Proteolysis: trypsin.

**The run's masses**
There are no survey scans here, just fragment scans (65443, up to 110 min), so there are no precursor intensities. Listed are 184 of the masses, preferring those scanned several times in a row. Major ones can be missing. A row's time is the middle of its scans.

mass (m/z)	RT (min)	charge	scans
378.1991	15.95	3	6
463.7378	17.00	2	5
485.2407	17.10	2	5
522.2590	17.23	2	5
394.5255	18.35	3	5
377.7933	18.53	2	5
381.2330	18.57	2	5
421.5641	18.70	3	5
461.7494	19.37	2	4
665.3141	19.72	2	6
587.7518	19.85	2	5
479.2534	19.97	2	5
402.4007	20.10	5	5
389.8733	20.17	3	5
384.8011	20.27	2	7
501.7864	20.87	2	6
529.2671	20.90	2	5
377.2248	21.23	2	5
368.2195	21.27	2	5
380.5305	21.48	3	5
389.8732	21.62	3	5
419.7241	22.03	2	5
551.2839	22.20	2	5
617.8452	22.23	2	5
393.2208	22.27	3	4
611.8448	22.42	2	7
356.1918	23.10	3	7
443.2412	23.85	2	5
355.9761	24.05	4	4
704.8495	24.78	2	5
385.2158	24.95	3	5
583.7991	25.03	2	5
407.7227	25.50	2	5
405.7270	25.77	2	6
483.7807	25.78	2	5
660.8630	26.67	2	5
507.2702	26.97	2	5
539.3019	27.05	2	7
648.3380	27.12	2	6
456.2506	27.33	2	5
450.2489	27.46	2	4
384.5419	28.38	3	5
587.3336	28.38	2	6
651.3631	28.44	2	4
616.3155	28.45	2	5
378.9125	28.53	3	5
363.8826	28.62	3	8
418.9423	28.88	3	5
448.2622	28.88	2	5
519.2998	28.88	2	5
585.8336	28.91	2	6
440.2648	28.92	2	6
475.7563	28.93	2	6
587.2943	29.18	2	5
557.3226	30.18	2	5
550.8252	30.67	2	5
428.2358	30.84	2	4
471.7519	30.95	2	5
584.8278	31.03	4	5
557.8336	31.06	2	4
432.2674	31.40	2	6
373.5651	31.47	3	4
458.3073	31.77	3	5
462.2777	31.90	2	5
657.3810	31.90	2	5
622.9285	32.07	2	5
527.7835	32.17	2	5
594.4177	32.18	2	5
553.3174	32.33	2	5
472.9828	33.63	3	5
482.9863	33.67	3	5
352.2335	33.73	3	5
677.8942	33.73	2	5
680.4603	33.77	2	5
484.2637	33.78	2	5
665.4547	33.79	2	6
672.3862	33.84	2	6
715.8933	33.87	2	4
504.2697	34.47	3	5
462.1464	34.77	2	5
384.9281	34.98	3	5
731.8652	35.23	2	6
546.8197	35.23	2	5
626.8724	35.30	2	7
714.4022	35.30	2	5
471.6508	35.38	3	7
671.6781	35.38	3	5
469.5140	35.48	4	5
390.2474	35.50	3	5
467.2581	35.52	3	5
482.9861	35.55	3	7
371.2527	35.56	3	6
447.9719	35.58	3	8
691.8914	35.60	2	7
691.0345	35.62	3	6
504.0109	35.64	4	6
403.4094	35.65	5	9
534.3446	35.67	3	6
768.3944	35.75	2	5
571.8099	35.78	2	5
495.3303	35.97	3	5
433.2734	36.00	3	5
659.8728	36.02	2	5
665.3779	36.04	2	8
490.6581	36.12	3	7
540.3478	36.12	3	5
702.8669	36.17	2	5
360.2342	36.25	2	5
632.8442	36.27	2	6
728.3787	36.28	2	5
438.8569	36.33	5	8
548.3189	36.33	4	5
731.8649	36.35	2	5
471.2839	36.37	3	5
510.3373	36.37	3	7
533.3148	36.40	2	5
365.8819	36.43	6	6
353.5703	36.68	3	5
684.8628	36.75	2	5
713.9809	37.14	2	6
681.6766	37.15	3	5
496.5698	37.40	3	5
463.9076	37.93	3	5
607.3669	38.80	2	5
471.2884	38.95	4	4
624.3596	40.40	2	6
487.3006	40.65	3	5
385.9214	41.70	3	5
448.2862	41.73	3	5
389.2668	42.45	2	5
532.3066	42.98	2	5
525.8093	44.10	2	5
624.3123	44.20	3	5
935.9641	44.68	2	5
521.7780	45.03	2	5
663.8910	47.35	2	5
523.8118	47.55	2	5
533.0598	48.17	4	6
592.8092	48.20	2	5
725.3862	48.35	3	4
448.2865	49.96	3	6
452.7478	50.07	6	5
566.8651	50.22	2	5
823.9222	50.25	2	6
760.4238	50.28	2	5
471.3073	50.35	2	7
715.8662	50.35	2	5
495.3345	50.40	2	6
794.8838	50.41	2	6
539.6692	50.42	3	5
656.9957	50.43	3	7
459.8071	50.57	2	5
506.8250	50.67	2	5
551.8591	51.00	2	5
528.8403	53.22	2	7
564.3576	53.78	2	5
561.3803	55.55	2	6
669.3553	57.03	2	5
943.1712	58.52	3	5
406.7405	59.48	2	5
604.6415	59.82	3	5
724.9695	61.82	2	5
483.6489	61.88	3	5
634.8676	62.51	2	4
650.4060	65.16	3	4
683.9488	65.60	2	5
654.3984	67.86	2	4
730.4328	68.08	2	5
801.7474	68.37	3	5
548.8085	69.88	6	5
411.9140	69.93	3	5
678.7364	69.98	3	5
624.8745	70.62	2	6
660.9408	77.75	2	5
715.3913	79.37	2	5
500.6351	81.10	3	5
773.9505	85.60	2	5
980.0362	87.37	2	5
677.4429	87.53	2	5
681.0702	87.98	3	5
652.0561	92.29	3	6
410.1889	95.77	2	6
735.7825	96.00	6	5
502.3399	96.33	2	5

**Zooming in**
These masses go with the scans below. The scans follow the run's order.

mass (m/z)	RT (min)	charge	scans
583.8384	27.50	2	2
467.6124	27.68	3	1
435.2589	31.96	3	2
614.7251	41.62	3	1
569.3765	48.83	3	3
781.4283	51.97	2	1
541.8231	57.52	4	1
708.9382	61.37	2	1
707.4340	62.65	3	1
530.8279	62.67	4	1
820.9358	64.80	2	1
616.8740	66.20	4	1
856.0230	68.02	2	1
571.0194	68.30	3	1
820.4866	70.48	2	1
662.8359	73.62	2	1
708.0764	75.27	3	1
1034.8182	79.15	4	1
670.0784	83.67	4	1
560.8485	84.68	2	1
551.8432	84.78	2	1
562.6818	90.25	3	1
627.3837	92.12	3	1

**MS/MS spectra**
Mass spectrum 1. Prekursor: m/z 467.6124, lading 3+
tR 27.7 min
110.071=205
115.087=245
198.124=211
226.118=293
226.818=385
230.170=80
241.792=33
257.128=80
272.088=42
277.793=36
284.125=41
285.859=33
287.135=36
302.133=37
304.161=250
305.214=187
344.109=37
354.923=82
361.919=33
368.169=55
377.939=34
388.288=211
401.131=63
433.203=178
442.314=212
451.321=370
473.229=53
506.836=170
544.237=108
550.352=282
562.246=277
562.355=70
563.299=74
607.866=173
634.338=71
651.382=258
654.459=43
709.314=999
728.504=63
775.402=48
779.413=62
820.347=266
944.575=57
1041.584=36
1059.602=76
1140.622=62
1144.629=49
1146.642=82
Likeliest peptide: (+42.01)-TSASEK(+304.21)K(+304.21), 0.75
Fragment matches: 451.321 -> y1 +K(+304.21), 442.314 -> y2++ +K(+304.21), 506.836 -> y3++ +E, 550.352 -> y4++ +S, 302.133 -> b3 +(+42.01)-TSA, 284.125 -> b3-H2O, 305.214 -> cleaved tag

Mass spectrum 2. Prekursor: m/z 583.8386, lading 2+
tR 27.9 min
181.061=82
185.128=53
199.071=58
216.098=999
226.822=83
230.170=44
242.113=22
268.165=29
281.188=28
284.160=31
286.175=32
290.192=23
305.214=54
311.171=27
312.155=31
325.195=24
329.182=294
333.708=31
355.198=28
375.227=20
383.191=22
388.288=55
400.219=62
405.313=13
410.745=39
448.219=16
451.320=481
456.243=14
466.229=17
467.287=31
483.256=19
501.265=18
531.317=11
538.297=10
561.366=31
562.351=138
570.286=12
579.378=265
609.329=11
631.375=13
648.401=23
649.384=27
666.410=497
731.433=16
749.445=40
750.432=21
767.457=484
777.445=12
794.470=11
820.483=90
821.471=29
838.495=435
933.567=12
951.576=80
Likeliest peptide: SQIATSQK(+304.21), 0.99
Fragment matches: 451.320 -> y1 +K(+304.21), 579.378 -> y2 +Q, 666.410 -> y3 +S, 767.457 -> y4 +T, 838.495 -> y5 +A, 951.576 -> y6 +I, 216.098 -> b2 +SQ, 329.182 -> b3 +I, 400.219 -> b4 +A, 501.265 -> b5 +T, 561.366 -> y2-H2O, 562.351 -> y2-NH3, 648.401 -> y3-H2O, 649.384 -> y3-NH3, 749.445 -> y4-H2O, 750.432 -> y4-NH3, 375.227 -> y4-H2O++, 820.483 -> y5-H2O, 821.471 -> y5-NH3, 410.745 -> y5-H2O++, 933.567 -> y6-H2O, 467.287 -> y6-H2O++, 531.317 -> y7-H2O++, 199.071 -> b2-NH3, 311.171 -> b3-H2O, 312.155 -> b3-NH3, 383.191 -> b4-NH3, 483.256 -> b5-H2O, 570.286 -> b6-H2O, 185.128 -> IA internal, 268.165 -> IAT-H2O internal, 286.175 -> IAT internal, 305.214 -> cleaved tag

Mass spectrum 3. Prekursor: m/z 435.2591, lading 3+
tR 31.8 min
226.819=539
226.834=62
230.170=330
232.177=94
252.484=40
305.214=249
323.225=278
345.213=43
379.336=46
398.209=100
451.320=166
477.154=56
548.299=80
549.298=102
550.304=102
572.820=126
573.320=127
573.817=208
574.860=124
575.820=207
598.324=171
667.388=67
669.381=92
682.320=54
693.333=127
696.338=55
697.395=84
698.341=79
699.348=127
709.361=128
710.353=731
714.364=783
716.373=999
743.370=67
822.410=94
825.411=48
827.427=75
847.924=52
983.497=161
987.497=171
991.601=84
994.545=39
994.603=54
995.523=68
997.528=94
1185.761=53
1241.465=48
Likeliest peptide: unknown

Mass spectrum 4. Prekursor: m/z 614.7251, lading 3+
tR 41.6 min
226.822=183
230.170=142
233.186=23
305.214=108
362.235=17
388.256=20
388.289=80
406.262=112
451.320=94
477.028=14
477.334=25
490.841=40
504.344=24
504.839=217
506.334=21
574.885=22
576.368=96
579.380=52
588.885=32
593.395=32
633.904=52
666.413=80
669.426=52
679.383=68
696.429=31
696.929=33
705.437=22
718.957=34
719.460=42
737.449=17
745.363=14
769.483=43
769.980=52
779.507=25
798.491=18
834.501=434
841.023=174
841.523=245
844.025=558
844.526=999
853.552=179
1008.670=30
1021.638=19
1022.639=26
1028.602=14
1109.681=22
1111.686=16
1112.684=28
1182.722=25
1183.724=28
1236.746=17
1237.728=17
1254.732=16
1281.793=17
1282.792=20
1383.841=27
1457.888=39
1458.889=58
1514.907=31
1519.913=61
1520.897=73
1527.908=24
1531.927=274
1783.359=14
Likeliest peptide: (+304.21)-TVAK(+304.21)PASQK(+304.21), 0.99
Fragment matches: 451.320 -> y1 +K(+304.21), 579.380 -> y2 +Q, 666.413 -> y3 +S, 737.449 -> y4 +A, 834.501 -> y5 +P, 633.904 -> y6++ +K(+304.21), 669.426 -> y7++ +A, 718.957 -> y8++ +V, 406.262 -> b1 +(+304.21)-T, 576.368 -> b3 +VA, 1008.670 -> b4 +K(+304.21), 504.839 -> b4++, 588.885 -> b6++ +PA, 696.429 -> b8++ +SQ, 477.334 -> a2, 305.214 -> cleaved tag, 696.929 -> b8++ M+1, 719.460 -> y8++ M+1

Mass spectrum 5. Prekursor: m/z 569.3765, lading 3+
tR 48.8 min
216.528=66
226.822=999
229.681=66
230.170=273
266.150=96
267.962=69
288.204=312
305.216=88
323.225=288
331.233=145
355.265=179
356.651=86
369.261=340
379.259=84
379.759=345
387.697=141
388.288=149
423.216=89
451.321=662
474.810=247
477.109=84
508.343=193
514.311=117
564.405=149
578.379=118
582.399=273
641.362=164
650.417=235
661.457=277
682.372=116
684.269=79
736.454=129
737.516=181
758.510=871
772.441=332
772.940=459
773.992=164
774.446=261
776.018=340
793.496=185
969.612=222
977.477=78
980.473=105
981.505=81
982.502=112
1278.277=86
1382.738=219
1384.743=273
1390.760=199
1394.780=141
Likeliest peptide: (+304.21)-K(+304.21)PNPPIK(+304.21), 0.99
Fragment matches: 451.321 -> y1 +K(+304.21), 564.405 -> y2 +I, 661.457 -> y3 +P, 331.233 -> y3++, 758.510 -> y4 +P, 379.759 -> y4++, 969.612 -> y6 +PN, 737.516 -> b1 +(+304.21)-K(+304.21), 369.261 -> b1++, 474.810 -> b3++ +PN, 305.216 -> cleaved tag

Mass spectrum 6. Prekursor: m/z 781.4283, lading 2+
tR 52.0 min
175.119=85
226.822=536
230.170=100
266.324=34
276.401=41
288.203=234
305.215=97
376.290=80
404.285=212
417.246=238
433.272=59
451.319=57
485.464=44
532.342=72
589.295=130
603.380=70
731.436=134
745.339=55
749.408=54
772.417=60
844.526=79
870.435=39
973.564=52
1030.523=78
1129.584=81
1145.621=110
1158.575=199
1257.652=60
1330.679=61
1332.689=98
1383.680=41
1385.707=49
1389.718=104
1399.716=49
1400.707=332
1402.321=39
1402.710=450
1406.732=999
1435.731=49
Likeliest peptide: (+304.21)-VQAQIQ(+0.98)GDEIR, 0.99
Fragment matches: 175.119 -> y1 +R, 288.203 -> y2 +I, 417.246 -> y3 +E, 589.295 -> y5 +GD, 1030.523 -> y9, 1158.575 -> y10 +Q, 404.285 -> b1 +(+304.21)-V, 532.342 -> b2 +Q, 603.380 -> b3 +A, 731.436 -> b4 +Q, 844.526 -> b5 +I, 973.564 -> b6 +Q(+0.98), 1145.621 -> b8 +GD, 376.290 -> a1, 772.417 -> parent-H2O++, 305.215 -> cleaved tag

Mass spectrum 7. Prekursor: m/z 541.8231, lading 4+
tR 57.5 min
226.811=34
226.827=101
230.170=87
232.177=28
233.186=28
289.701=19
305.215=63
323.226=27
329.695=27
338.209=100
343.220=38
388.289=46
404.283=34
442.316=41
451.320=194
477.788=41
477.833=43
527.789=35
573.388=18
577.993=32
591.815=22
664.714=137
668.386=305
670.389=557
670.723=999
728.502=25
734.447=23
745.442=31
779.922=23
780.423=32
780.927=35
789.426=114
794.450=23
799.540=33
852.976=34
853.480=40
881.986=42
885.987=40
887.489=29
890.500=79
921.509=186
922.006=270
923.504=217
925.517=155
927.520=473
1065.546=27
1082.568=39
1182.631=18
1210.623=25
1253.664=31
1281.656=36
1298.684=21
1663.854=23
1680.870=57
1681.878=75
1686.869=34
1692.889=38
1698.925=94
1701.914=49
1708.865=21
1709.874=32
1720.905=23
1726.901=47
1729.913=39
Likeliest peptide: (+304.21)-VRDMFEQAK(+304.21)K(+304.21), 0.90
Fragment matches: 451.320 -> y1 +K(+304.21), 442.316 -> y2++ +K(+304.21), 477.833 -> y3++ +A, 745.442 -> y7++, 404.283 -> b1 +(+304.21)-V, 338.209 -> b3++ +RD, 1082.568 -> b6 +MFE, 1210.623 -> b7 +Q, 1281.656 -> b8 +A, 329.695 -> b3-NH3++, 789.426 -> b4-NH3, 1065.546 -> b6-NH3, 1182.631 -> a7, 1253.664 -> a8, 305.215 -> cleaved tag

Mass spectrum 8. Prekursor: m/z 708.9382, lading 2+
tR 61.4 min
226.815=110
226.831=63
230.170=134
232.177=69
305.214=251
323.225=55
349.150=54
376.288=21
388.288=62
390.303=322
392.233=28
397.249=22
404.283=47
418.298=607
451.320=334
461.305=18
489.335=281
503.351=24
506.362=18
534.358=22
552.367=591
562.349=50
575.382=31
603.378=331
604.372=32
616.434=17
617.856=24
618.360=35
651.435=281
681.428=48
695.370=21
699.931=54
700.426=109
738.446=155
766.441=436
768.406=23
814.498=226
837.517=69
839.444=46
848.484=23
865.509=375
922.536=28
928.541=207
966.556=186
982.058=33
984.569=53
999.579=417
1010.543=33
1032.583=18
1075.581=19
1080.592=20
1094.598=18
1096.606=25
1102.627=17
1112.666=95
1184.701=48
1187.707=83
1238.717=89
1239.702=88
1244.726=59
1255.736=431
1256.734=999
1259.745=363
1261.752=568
Likeliest peptide: (+304.21)-IANYVTK(+304.21), 0.99
Fragment matches: 451.320 -> y1 +K(+304.21), 552.367 -> y2 +T, 651.435 -> y3 +V, 814.498 -> y4 +Y, 928.541 -> y5 +N, 999.579 -> y6 +A, 418.298 -> b1 +(+304.21)-I, 489.335 -> b2 +A, 603.378 -> b3 +N, 766.441 -> b4 +Y, 865.509 -> b5 +V, 966.556 -> b6 +T, 534.358 -> y2-H2O, 848.484 -> b5-NH3, 390.303 -> a1, 575.382 -> a3, 738.446 -> a4, 837.517 -> a5, 699.931 -> parent-H2O++, 700.426 -> parent-NH3++, 349.150 -> ANY internal, 305.214 -> cleaved tag

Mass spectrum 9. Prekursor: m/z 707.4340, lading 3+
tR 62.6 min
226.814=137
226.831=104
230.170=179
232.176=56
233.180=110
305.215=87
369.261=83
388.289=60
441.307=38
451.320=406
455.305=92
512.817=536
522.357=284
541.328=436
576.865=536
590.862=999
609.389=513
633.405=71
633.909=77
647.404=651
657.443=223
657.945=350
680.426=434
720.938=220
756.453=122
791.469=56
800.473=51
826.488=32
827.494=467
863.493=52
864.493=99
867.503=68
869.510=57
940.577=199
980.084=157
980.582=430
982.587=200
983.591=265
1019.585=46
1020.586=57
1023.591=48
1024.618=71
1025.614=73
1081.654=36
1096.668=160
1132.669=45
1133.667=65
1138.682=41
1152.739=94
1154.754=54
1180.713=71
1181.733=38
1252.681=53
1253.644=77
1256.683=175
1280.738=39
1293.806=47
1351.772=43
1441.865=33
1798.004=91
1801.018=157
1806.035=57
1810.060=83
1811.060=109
Likeliest peptide: (+304.21)-K(+304.21)TADGVIFASAK(+304.21), 0.99
Fragment matches: 451.320 -> y1 +K(+304.21), 522.357 -> y2 +A, 609.389 -> y3 +S, 680.426 -> y4 +A, 827.494 -> y5 +F, 940.577 -> y6 +I, 1096.668 -> y8 +GV, 369.261 -> b1++ +(+304.21)-K(+304.21), 455.305 -> b3++ +TA, 1024.618 -> b4 +D, 512.817 -> b4++, 1081.654 -> b5 +G, 541.328 -> b5++, 1180.713 -> b6 +V, 590.862 -> b6++, 1293.806 -> b7 +I, 647.404 -> b7++, 720.938 -> b8++ +F, 756.453 -> b9++ +A, 826.488 -> b11-H2O++, 305.215 -> cleaved tag, 1025.614 -> b4 M+1

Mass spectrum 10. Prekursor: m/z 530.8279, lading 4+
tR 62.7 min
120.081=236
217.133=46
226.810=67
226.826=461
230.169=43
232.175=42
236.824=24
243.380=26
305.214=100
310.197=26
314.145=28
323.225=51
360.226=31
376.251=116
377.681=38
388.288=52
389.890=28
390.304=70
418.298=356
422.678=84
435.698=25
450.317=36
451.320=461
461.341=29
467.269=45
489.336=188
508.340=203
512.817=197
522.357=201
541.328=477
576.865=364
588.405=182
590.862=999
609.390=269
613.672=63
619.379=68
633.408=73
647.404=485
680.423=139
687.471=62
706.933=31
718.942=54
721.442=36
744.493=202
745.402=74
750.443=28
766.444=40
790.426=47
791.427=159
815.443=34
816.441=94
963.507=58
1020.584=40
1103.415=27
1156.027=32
The same neutral mass as scan 9, in a different charge state and at about the same time. Recurring here: that scan's b4++, b5++, b6++, b7++, y1, y2, y3 and y4.
Likeliest peptide: (+304.21)-K(+304.21)TADGVIFASAK(+304.21), 0.99
Fragment matches: 451.320 -> y1 +K(+304.21), 522.357 -> y2 +A, 609.390 -> y3 +S, 680.423 -> y4 +A, 512.817 -> b4++, 541.328 -> b5++ +G, 590.862 -> b6++ +V, 647.404 -> b7++ +I, 360.226 -> VIF internal, 120.081 -> F immonium, 305.214 -> cleaved tag

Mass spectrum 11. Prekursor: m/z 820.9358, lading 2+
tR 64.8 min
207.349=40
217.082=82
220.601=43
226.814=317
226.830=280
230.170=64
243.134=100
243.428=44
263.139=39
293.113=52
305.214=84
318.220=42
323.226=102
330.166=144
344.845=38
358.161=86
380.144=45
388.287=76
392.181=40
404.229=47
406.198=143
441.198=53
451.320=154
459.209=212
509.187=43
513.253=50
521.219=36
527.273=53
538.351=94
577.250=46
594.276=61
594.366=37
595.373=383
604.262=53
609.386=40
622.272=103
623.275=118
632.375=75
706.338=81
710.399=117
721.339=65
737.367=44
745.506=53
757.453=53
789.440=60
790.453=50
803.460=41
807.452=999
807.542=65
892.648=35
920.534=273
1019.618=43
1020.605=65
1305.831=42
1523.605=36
Likeliest peptide: TDLEYVLPDGSK(+304.21), 0.99
Fragment matches: 451.320 -> y1 +K(+304.21), 538.351 -> y2 +S, 595.373 -> y3 +G, 710.399 -> y4 +D, 807.452 -> y5 +P, 920.534 -> y6 +L, 217.082 -> b2 +TD, 330.166 -> b3 +L, 459.209 -> b4 +E, 622.272 -> b5 +Y, 721.339 -> b6 +V, 789.440 -> y5-H2O, 441.198 -> b4-H2O, 604.262 -> b5-H2O, 594.276 -> a5, 243.134 -> LE internal, 263.139 -> YV internal, 293.113 -> EY internal, 358.161 -> DLE internal, 392.181 -> EYV internal, 406.198 -> LEY internal, 305.214 -> cleaved tag

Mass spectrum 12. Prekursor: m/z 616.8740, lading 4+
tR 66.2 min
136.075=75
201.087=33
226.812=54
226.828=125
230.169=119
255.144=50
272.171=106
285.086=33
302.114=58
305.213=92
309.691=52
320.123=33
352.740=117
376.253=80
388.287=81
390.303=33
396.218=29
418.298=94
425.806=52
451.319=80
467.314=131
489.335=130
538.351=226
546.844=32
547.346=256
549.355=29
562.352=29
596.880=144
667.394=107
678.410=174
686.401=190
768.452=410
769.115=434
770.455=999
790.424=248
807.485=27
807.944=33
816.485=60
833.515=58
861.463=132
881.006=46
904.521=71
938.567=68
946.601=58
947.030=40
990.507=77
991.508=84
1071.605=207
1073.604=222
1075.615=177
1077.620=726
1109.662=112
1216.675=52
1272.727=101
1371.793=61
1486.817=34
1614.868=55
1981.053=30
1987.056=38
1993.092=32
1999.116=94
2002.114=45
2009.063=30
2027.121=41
Likeliest peptide: (+304.21)-LK(+304.21)QDVYYLEK(+304.21)PR, 0.99
Fragment matches: 272.171 -> y2 +PR, 352.740 -> y3++ +K(+304.21), 833.515 -> y4 +E, 946.601 -> y5 +L, 1109.662 -> y6 +Y, 1272.727 -> y7 +Y, 1371.793 -> y8 +V, 686.401 -> y8++, 1486.817 -> y9 +D, 1614.868 -> y10 +Q, 807.944 -> y10++, 418.298 -> b1 +(+304.21)-L, 425.806 -> b2++ +K(+304.21), 547.346 -> b4++ +QD, 596.880 -> b5++ +V, 678.410 -> b6++ +Y, 816.485 -> b8++ +YL, 881.006 -> b9++ +E, 255.144 -> y2-NH3, 807.485 -> b8-H2O++, 390.303 -> a1, 136.075 -> Y immonium, 305.213 -> cleaved tag

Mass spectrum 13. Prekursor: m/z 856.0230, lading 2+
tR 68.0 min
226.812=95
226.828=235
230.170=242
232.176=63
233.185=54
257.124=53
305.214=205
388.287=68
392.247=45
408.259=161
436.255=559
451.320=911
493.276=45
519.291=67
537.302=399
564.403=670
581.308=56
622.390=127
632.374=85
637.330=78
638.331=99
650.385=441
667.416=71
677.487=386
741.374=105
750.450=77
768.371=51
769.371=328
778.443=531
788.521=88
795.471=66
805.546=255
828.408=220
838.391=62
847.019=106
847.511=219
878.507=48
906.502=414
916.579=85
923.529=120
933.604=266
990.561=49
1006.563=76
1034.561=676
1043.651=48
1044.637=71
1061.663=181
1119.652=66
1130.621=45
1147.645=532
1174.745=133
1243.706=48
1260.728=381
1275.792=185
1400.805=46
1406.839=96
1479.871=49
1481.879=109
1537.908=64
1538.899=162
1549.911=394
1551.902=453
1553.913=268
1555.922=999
Likeliest peptide: (+304.21)-MTLQQQIIK(+304.21), 0.99
Fragment matches: 451.320 -> y1 +K(+304.21), 564.403 -> y2 +I, 677.487 -> y3 +I, 805.546 -> y4 +Q, 933.604 -> y5 +Q, 1061.663 -> y6 +Q, 1174.745 -> y7 +L, 1275.792 -> y8 +T, 436.255 -> b1 +(+304.21)-M, 537.302 -> b2 +T, 650.385 -> b3 +L, 778.443 -> b4 +Q, 906.502 -> b5 +Q, 1034.561 -> b6 +Q, 1147.645 -> b7 +I, 1260.728 -> b8 +I, 788.521 -> y4-NH3, 916.579 -> y5-NH3, 1044.637 -> y6-NH3, 519.291 -> b2-H2O, 632.374 -> b3-H2O, 1130.621 -> b7-NH3, 1243.706 -> b8-NH3, 408.259 -> a1, 622.390 -> a3, 750.450 -> a4, 878.507 -> a5, 1006.563 -> a6, 1119.652 -> a7, 847.019 -> parent-H2O++, 847.511 -> parent-NH3++, 257.124 -> QQ internal, 305.214 -> cleaved tag

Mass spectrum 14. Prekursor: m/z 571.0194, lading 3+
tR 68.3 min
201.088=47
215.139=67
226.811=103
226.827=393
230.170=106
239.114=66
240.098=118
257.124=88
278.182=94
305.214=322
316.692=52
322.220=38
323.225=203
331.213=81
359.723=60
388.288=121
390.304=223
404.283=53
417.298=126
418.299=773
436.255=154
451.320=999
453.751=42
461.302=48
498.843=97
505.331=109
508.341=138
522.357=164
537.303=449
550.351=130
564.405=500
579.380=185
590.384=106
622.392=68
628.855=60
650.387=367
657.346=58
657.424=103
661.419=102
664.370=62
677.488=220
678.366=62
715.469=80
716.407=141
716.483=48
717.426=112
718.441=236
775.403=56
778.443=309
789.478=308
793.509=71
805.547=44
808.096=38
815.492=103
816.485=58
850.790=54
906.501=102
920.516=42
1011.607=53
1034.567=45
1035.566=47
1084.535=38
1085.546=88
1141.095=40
The same neutral mass as scan 13, at another charge and at about the same time. The peaks in common include scan 13's b3, b4, b5, b6, y1, y2, y3 and y4.
Likeliest peptide: (+304.21)-MTLQQQIIK(+304.21), 0.99
Fragment matches: 451.320 -> y1 +K(+304.21), 564.405 -> y2 +I, 677.488 -> y3 +I, 805.547 -> y4 +Q, 436.255 -> b1 +(+304.21)-M, 537.303 -> b2 +T, 650.387 -> b3 +L, 778.443 -> b4 +Q, 906.501 -> b5 +Q, 1034.567 -> b6 +Q, 622.392 -> a3, 305.214 -> cleaved tag, 1035.566 -> b6 M+1

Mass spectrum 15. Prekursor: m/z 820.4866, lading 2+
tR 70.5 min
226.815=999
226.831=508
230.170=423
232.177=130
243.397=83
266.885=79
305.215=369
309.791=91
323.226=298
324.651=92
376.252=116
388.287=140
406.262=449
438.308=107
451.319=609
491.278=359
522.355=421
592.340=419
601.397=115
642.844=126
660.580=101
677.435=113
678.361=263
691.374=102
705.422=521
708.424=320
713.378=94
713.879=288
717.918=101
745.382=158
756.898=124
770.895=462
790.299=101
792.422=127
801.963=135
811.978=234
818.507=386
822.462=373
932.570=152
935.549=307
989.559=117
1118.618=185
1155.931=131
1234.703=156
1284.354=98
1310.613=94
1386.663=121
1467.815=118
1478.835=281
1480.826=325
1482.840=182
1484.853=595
Likeliest peptide: (+304.21)-TWLINGEAK(+304.21), 0.99
Fragment matches: 451.319 -> y1 +K(+304.21), 522.355 -> y2 +A, 708.424 -> y4 +GE, 822.462 -> y5 +N, 935.549 -> y6 +I, 1234.703 -> y8 +WL, 406.262 -> b1 +(+304.21)-T, 592.340 -> b2 +W, 705.422 -> b3 +L, 818.507 -> b4 +I, 989.559 -> b6 +NG, 1118.618 -> b7 +E, 677.435 -> a3, 811.978 -> parent-NH3++, 305.215 -> cleaved tag

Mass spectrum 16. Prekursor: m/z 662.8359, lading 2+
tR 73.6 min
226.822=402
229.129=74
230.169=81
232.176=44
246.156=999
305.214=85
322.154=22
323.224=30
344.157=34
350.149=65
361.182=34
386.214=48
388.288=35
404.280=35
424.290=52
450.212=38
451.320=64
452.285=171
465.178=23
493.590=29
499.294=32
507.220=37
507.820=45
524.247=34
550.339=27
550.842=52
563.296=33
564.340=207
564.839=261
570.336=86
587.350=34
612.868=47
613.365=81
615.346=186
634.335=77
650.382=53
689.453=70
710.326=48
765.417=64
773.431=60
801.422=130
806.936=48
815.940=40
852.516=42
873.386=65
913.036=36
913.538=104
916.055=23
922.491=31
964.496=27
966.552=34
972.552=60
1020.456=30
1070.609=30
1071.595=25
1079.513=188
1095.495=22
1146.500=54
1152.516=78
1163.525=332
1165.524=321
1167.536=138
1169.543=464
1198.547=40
Likeliest peptide: (+304.21)-FYWYDAR, 0.99
Fragment matches: 246.156 -> y2 +AR, 361.182 -> y3 +D, 524.247 -> y4 +Y, 710.326 -> y5 +W, 873.386 -> y6 +Y, 452.285 -> b1 +(+304.21)-F, 615.346 -> b2 +Y, 801.422 -> b3 +W, 964.496 -> b4 +Y, 1079.513 -> b5 +D, 229.129 -> y2-NH3, 344.157 -> y3-NH3, 507.220 -> y4-NH3, 424.290 -> a1, 587.350 -> a2, 773.431 -> a3, 465.178 -> WYD internal, 305.214 -> cleaved tag

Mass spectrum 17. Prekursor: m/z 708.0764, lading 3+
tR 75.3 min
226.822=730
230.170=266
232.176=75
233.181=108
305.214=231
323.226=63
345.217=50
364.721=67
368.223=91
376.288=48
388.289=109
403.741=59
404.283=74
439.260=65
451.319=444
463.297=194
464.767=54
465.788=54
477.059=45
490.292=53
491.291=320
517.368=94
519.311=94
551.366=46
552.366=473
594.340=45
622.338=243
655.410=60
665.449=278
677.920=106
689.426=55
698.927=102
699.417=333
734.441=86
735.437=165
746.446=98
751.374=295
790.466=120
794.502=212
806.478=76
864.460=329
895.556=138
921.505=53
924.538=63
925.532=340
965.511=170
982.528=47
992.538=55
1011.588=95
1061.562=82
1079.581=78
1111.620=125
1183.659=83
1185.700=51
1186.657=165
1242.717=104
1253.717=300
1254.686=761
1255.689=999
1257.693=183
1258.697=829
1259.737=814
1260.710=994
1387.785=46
Likeliest peptide: (+304.21)-SVMLAADSIALGHTK(+304.21), 0.90
Fragment matches: 451.319 -> y1 +K(+304.21), 552.366 -> y2 +T, 689.426 -> y3 +H, 345.217 -> y3++, 746.446 -> y4 +G, 465.788 -> y6++ +AL, 1387.785 -> y11, 735.437 -> b4, 806.478 -> b5 +A, 992.538 -> b7 +AD, 1079.581 -> b8 +S, 364.721 -> y4-H2O++, 1061.562 -> b8-H2O, 305.214 -> cleaved tag

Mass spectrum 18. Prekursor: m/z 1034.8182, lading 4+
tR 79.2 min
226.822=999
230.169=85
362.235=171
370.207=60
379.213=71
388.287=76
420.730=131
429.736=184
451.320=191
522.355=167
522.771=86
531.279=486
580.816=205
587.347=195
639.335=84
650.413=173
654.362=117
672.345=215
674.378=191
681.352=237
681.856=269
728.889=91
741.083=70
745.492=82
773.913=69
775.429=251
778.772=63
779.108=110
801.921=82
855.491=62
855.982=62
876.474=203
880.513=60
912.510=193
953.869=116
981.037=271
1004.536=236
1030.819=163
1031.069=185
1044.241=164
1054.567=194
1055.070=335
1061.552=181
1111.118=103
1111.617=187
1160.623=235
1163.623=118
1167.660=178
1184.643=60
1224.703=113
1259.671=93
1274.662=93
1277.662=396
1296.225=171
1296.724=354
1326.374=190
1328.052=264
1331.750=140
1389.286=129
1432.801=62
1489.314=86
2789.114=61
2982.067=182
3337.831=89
Likeliest peptide: (+304.21)-GPQSTTQGVNSLAGSILLFHNK(+304.21)PGDQTEGAAK(+304.21), 0.99
Fragment matches: 451.320 -> y1 +K(+304.21), 522.355 -> y2 +A, 650.413 -> y4 +GA, 880.513 -> y6 +TE, 1277.662 -> y10, 639.335 -> y10++, 855.491 -> y11++ +K(+304.21), 912.510 -> y12++ +N, 981.037 -> y13++ +H, 654.362 -> y13+++, 1054.567 -> y14++ +F, 1111.118 -> y15++ +L, 741.083 -> y15+++, 1167.660 -> y16++ +L, 778.772 -> y16+++, 1296.225 -> y19++ +GSI, 1331.750 -> y20++ +A, 362.235 -> b1 +(+304.21)-G, 587.347 -> b3 +PQ, 674.378 -> b4 +S, 775.429 -> b5 +T, 876.474 -> b6 +T, 1004.536 -> b7 +Q, 1061.552 -> b8 +G, 1160.623 -> b9 +V, 1274.662 -> b10 +N, 953.869 -> b22+++, 779.108 -> y16+++ M+1, 1055.070 -> y14++ M+1, 1111.617 -> y15++ M+1, 1296.724 -> y19++ M+1

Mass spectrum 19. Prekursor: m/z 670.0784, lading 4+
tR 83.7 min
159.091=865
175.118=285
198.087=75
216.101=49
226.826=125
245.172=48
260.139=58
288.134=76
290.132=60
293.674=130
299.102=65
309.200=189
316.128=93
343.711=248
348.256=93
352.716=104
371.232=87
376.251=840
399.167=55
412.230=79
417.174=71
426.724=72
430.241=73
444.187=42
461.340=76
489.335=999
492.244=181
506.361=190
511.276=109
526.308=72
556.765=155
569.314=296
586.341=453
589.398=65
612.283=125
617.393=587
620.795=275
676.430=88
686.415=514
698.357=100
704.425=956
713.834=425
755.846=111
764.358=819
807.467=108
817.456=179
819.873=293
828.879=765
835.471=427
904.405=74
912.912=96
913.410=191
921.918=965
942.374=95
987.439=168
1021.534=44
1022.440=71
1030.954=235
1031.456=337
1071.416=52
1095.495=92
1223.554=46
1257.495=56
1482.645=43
Likeliest peptide: (+304.21)-ALQSMWETWQEMHEPGTRR, 0.99
Fragment matches: 175.118 -> y1 +R, 586.341 -> y5, 293.674 -> y5++, 426.724 -> y7++ +HE, 492.244 -> y8++ +M, 556.765 -> y9++ +E, 620.795 -> y10++ +Q, 713.834 -> y11++ +W, 764.358 -> y12++ +T, 828.879 -> y13++ +E, 921.918 -> y14++ +W, 987.439 -> y15++ +M, 1030.954 -> y16++ +S, 376.251 -> b1 +(+304.21)-A, 489.335 -> b2 +L, 617.393 -> b3 +Q, 704.425 -> b4 +S, 835.471 -> b5 +M, 1021.534 -> b6 +W, 569.314 -> y5-NH3, 698.357 -> y6-NH3, 1095.495 -> y9-NH3, 1223.554 -> y10-NH3, 612.283 -> y10-NH3++, 755.846 -> y12-NH3++, 819.873 -> y13-H2O++, 912.912 -> y14-H2O++, 913.410 -> y14-NH3++, 1022.440 -> y16-NH3++, 686.415 -> b4-H2O, 817.456 -> b5-H2O, 348.256 -> a1, 461.340 -> a2, 589.398 -> a3, 676.430 -> a4, 807.467 -> a5, 260.139 -> TW-CO internal, 288.134 -> TW internal, 316.128 -> WE internal, 399.167 -> WET-H2O internal, 412.230 -> PGTR internal, 417.174 -> WET internal, 444.187 -> WQE internal, 159.091 -> W immonium, 1031.456 -> y16++ M+1

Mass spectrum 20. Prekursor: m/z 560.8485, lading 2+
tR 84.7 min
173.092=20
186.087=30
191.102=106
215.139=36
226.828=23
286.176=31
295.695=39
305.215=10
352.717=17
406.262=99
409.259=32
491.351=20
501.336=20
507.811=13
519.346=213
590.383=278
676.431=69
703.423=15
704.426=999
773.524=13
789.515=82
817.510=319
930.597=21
Likeliest peptide: (+304.21)-TIANLLTA, 0.99
Fragment matches: 191.102 -> y2 +TA, 406.262 -> b1 +(+304.21)-T, 519.346 -> b2 +I, 590.383 -> b3 +A, 704.426 -> b4 +N, 817.510 -> b5 +L, 930.597 -> b6 +L, 173.092 -> y2-H2O, 286.176 -> y3-H2O, 501.336 -> b2-H2O, 491.351 -> a2, 676.431 -> a4, 789.515 -> a5, 186.087 -> AN internal, 215.139 -> LT internal, 305.215 -> cleaved tag

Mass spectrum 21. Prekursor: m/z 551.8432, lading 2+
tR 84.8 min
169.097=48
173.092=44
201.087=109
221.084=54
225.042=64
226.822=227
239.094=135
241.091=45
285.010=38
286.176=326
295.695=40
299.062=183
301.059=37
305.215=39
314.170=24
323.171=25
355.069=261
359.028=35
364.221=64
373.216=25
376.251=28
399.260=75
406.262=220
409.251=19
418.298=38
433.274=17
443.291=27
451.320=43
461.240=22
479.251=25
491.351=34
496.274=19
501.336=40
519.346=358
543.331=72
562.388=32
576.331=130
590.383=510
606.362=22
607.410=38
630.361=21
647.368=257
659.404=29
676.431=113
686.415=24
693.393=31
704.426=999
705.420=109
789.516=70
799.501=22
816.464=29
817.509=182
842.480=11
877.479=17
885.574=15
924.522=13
Against scan 20, the neutral mass is about 18.01 Da lighter. The peaks in common include scan 20's b1, b2, b3, b4 and b5. Moved by the same mass: that scan's y2 to 173.092.
Likeliest peptide: (+304.21)-TIANLLT(-18.01)A, 0.85
Fragment matches: 173.092 -> y2 +T(-18.01)A, 286.176 -> y3 +L, 399.260 -> y4 +L, 406.262 -> b1 +(+304.21)-T, 519.346 -> b2 +I, 590.383 -> b3 +A, 704.426 -> b4 +N, 817.509 -> b5 +L, 496.274 -> y5-NH3, 501.336 -> b2-H2O, 686.415 -> b4-H2O, 799.501 -> b5-H2O, 491.351 -> a2, 562.388 -> a3, 676.431 -> a4, 789.516 -> a5, 543.331 -> parent-NH3++, 305.215 -> cleaved tag

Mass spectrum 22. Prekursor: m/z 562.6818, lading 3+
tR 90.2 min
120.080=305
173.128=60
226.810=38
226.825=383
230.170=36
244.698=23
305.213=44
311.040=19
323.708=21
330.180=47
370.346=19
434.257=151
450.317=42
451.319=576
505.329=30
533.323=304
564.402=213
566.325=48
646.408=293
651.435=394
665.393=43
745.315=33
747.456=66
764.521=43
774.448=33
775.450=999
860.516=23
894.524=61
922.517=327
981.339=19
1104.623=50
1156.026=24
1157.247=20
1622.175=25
Likeliest peptide: (+304.21)-EVLEFLSLK(+304.21), 0.95
Fragment matches: 451.319 -> y1 +K(+304.21), 564.402 -> y2 +L, 651.435 -> y3 +S, 764.521 -> y4 +L, 434.257 -> b1 +(+304.21)-E, 533.323 -> b2 +V, 646.408 -> b3 +L, 775.450 -> b4 +E, 922.517 -> b5 +F, 1104.623 -> b7-H2O, 505.329 -> a2, 747.456 -> a4, 894.524 -> a5, 120.080 -> F immonium, 305.213 -> cleaved tag

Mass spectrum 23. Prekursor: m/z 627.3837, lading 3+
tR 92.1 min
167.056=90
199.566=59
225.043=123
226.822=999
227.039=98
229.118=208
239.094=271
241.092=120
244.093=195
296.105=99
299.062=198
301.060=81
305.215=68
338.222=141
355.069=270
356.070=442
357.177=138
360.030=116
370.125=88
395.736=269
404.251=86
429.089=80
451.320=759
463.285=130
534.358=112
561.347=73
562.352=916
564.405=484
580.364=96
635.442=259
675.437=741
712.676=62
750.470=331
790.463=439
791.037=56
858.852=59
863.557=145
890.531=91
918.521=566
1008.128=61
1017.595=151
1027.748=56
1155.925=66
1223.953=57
Likeliest peptide: (+304.21)-TGVLDQVLDALK(+304.21), 0.99
Fragment matches: 451.320 -> y1 +K(+304.21), 564.405 -> y2 +L, 635.442 -> y3 +A, 750.470 -> y4 +D, 863.557 -> y5 +L, 463.285 -> b2 +(+304.21)-TG, 562.352 -> b3 +V, 675.437 -> b4 +L, 790.463 -> b5 +D, 918.521 -> b6 +Q, 1017.595 -> b7 +V, 534.358 -> a3, 890.531 -> a6, 229.118 -> LD internal, 244.093 -> DQ internal, 357.177 -> LDQ internal, 305.215 -> cleaved tag

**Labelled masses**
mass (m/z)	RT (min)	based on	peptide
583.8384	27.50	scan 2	SQIATSQK(+304.21)
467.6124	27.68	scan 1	(+42.01)-TSASEK(+304.21)K(+304.21) (uncertain)
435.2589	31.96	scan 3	not assigned
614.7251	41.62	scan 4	(+304.21)-TVAK(+304.21)PASQK(+304.21)
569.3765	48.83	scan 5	(+304.21)-K(+304.21)PNPPIK(+304.21)
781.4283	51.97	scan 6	(+304.21)-VQAQIQ(+0.98)GDEIR
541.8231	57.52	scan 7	(+304.21)-VRDMFEQAK(+304.21)K(+304.21)
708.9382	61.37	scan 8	(+304.21)-IANYVTK(+304.21)
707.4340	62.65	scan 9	(+304.21)-K(+304.21)TADGVIFASAK(+304.21)
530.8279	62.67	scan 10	(+304.21)-K(+304.21)TADGVIFASAK(+304.21)
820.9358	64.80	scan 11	TDLEYVLPDGSK(+304.21)
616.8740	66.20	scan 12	(+304.21)-LK(+304.21)QDVYYLEK(+304.21)PR
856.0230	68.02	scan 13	(+304.21)-MTLQQQIIK(+304.21)
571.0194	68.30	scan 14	(+304.21)-MTLQQQIIK(+304.21)
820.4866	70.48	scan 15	(+304.21)-TWLINGEAK(+304.21)
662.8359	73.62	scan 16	(+304.21)-FYWYDAR
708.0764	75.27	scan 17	(+304.21)-SVMLAADSIALGHTK(+304.21)
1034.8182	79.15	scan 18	(+304.21)-GPQSTTQGVNSLAGSILLFHNK(+304.21)PGDQTEGAAK(+304.21)
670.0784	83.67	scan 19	(+304.21)-ALQSMWETWQEMHEPGTRR
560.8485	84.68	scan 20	(+304.21)-TIANLLTA
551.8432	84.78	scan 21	(+304.21)-TIANLLT(-18.01)A
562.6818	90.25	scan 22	(+304.21)-EVLEFLSLK(+304.21)
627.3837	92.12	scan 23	(+304.21)-TGVLDQVLDALK(+304.21)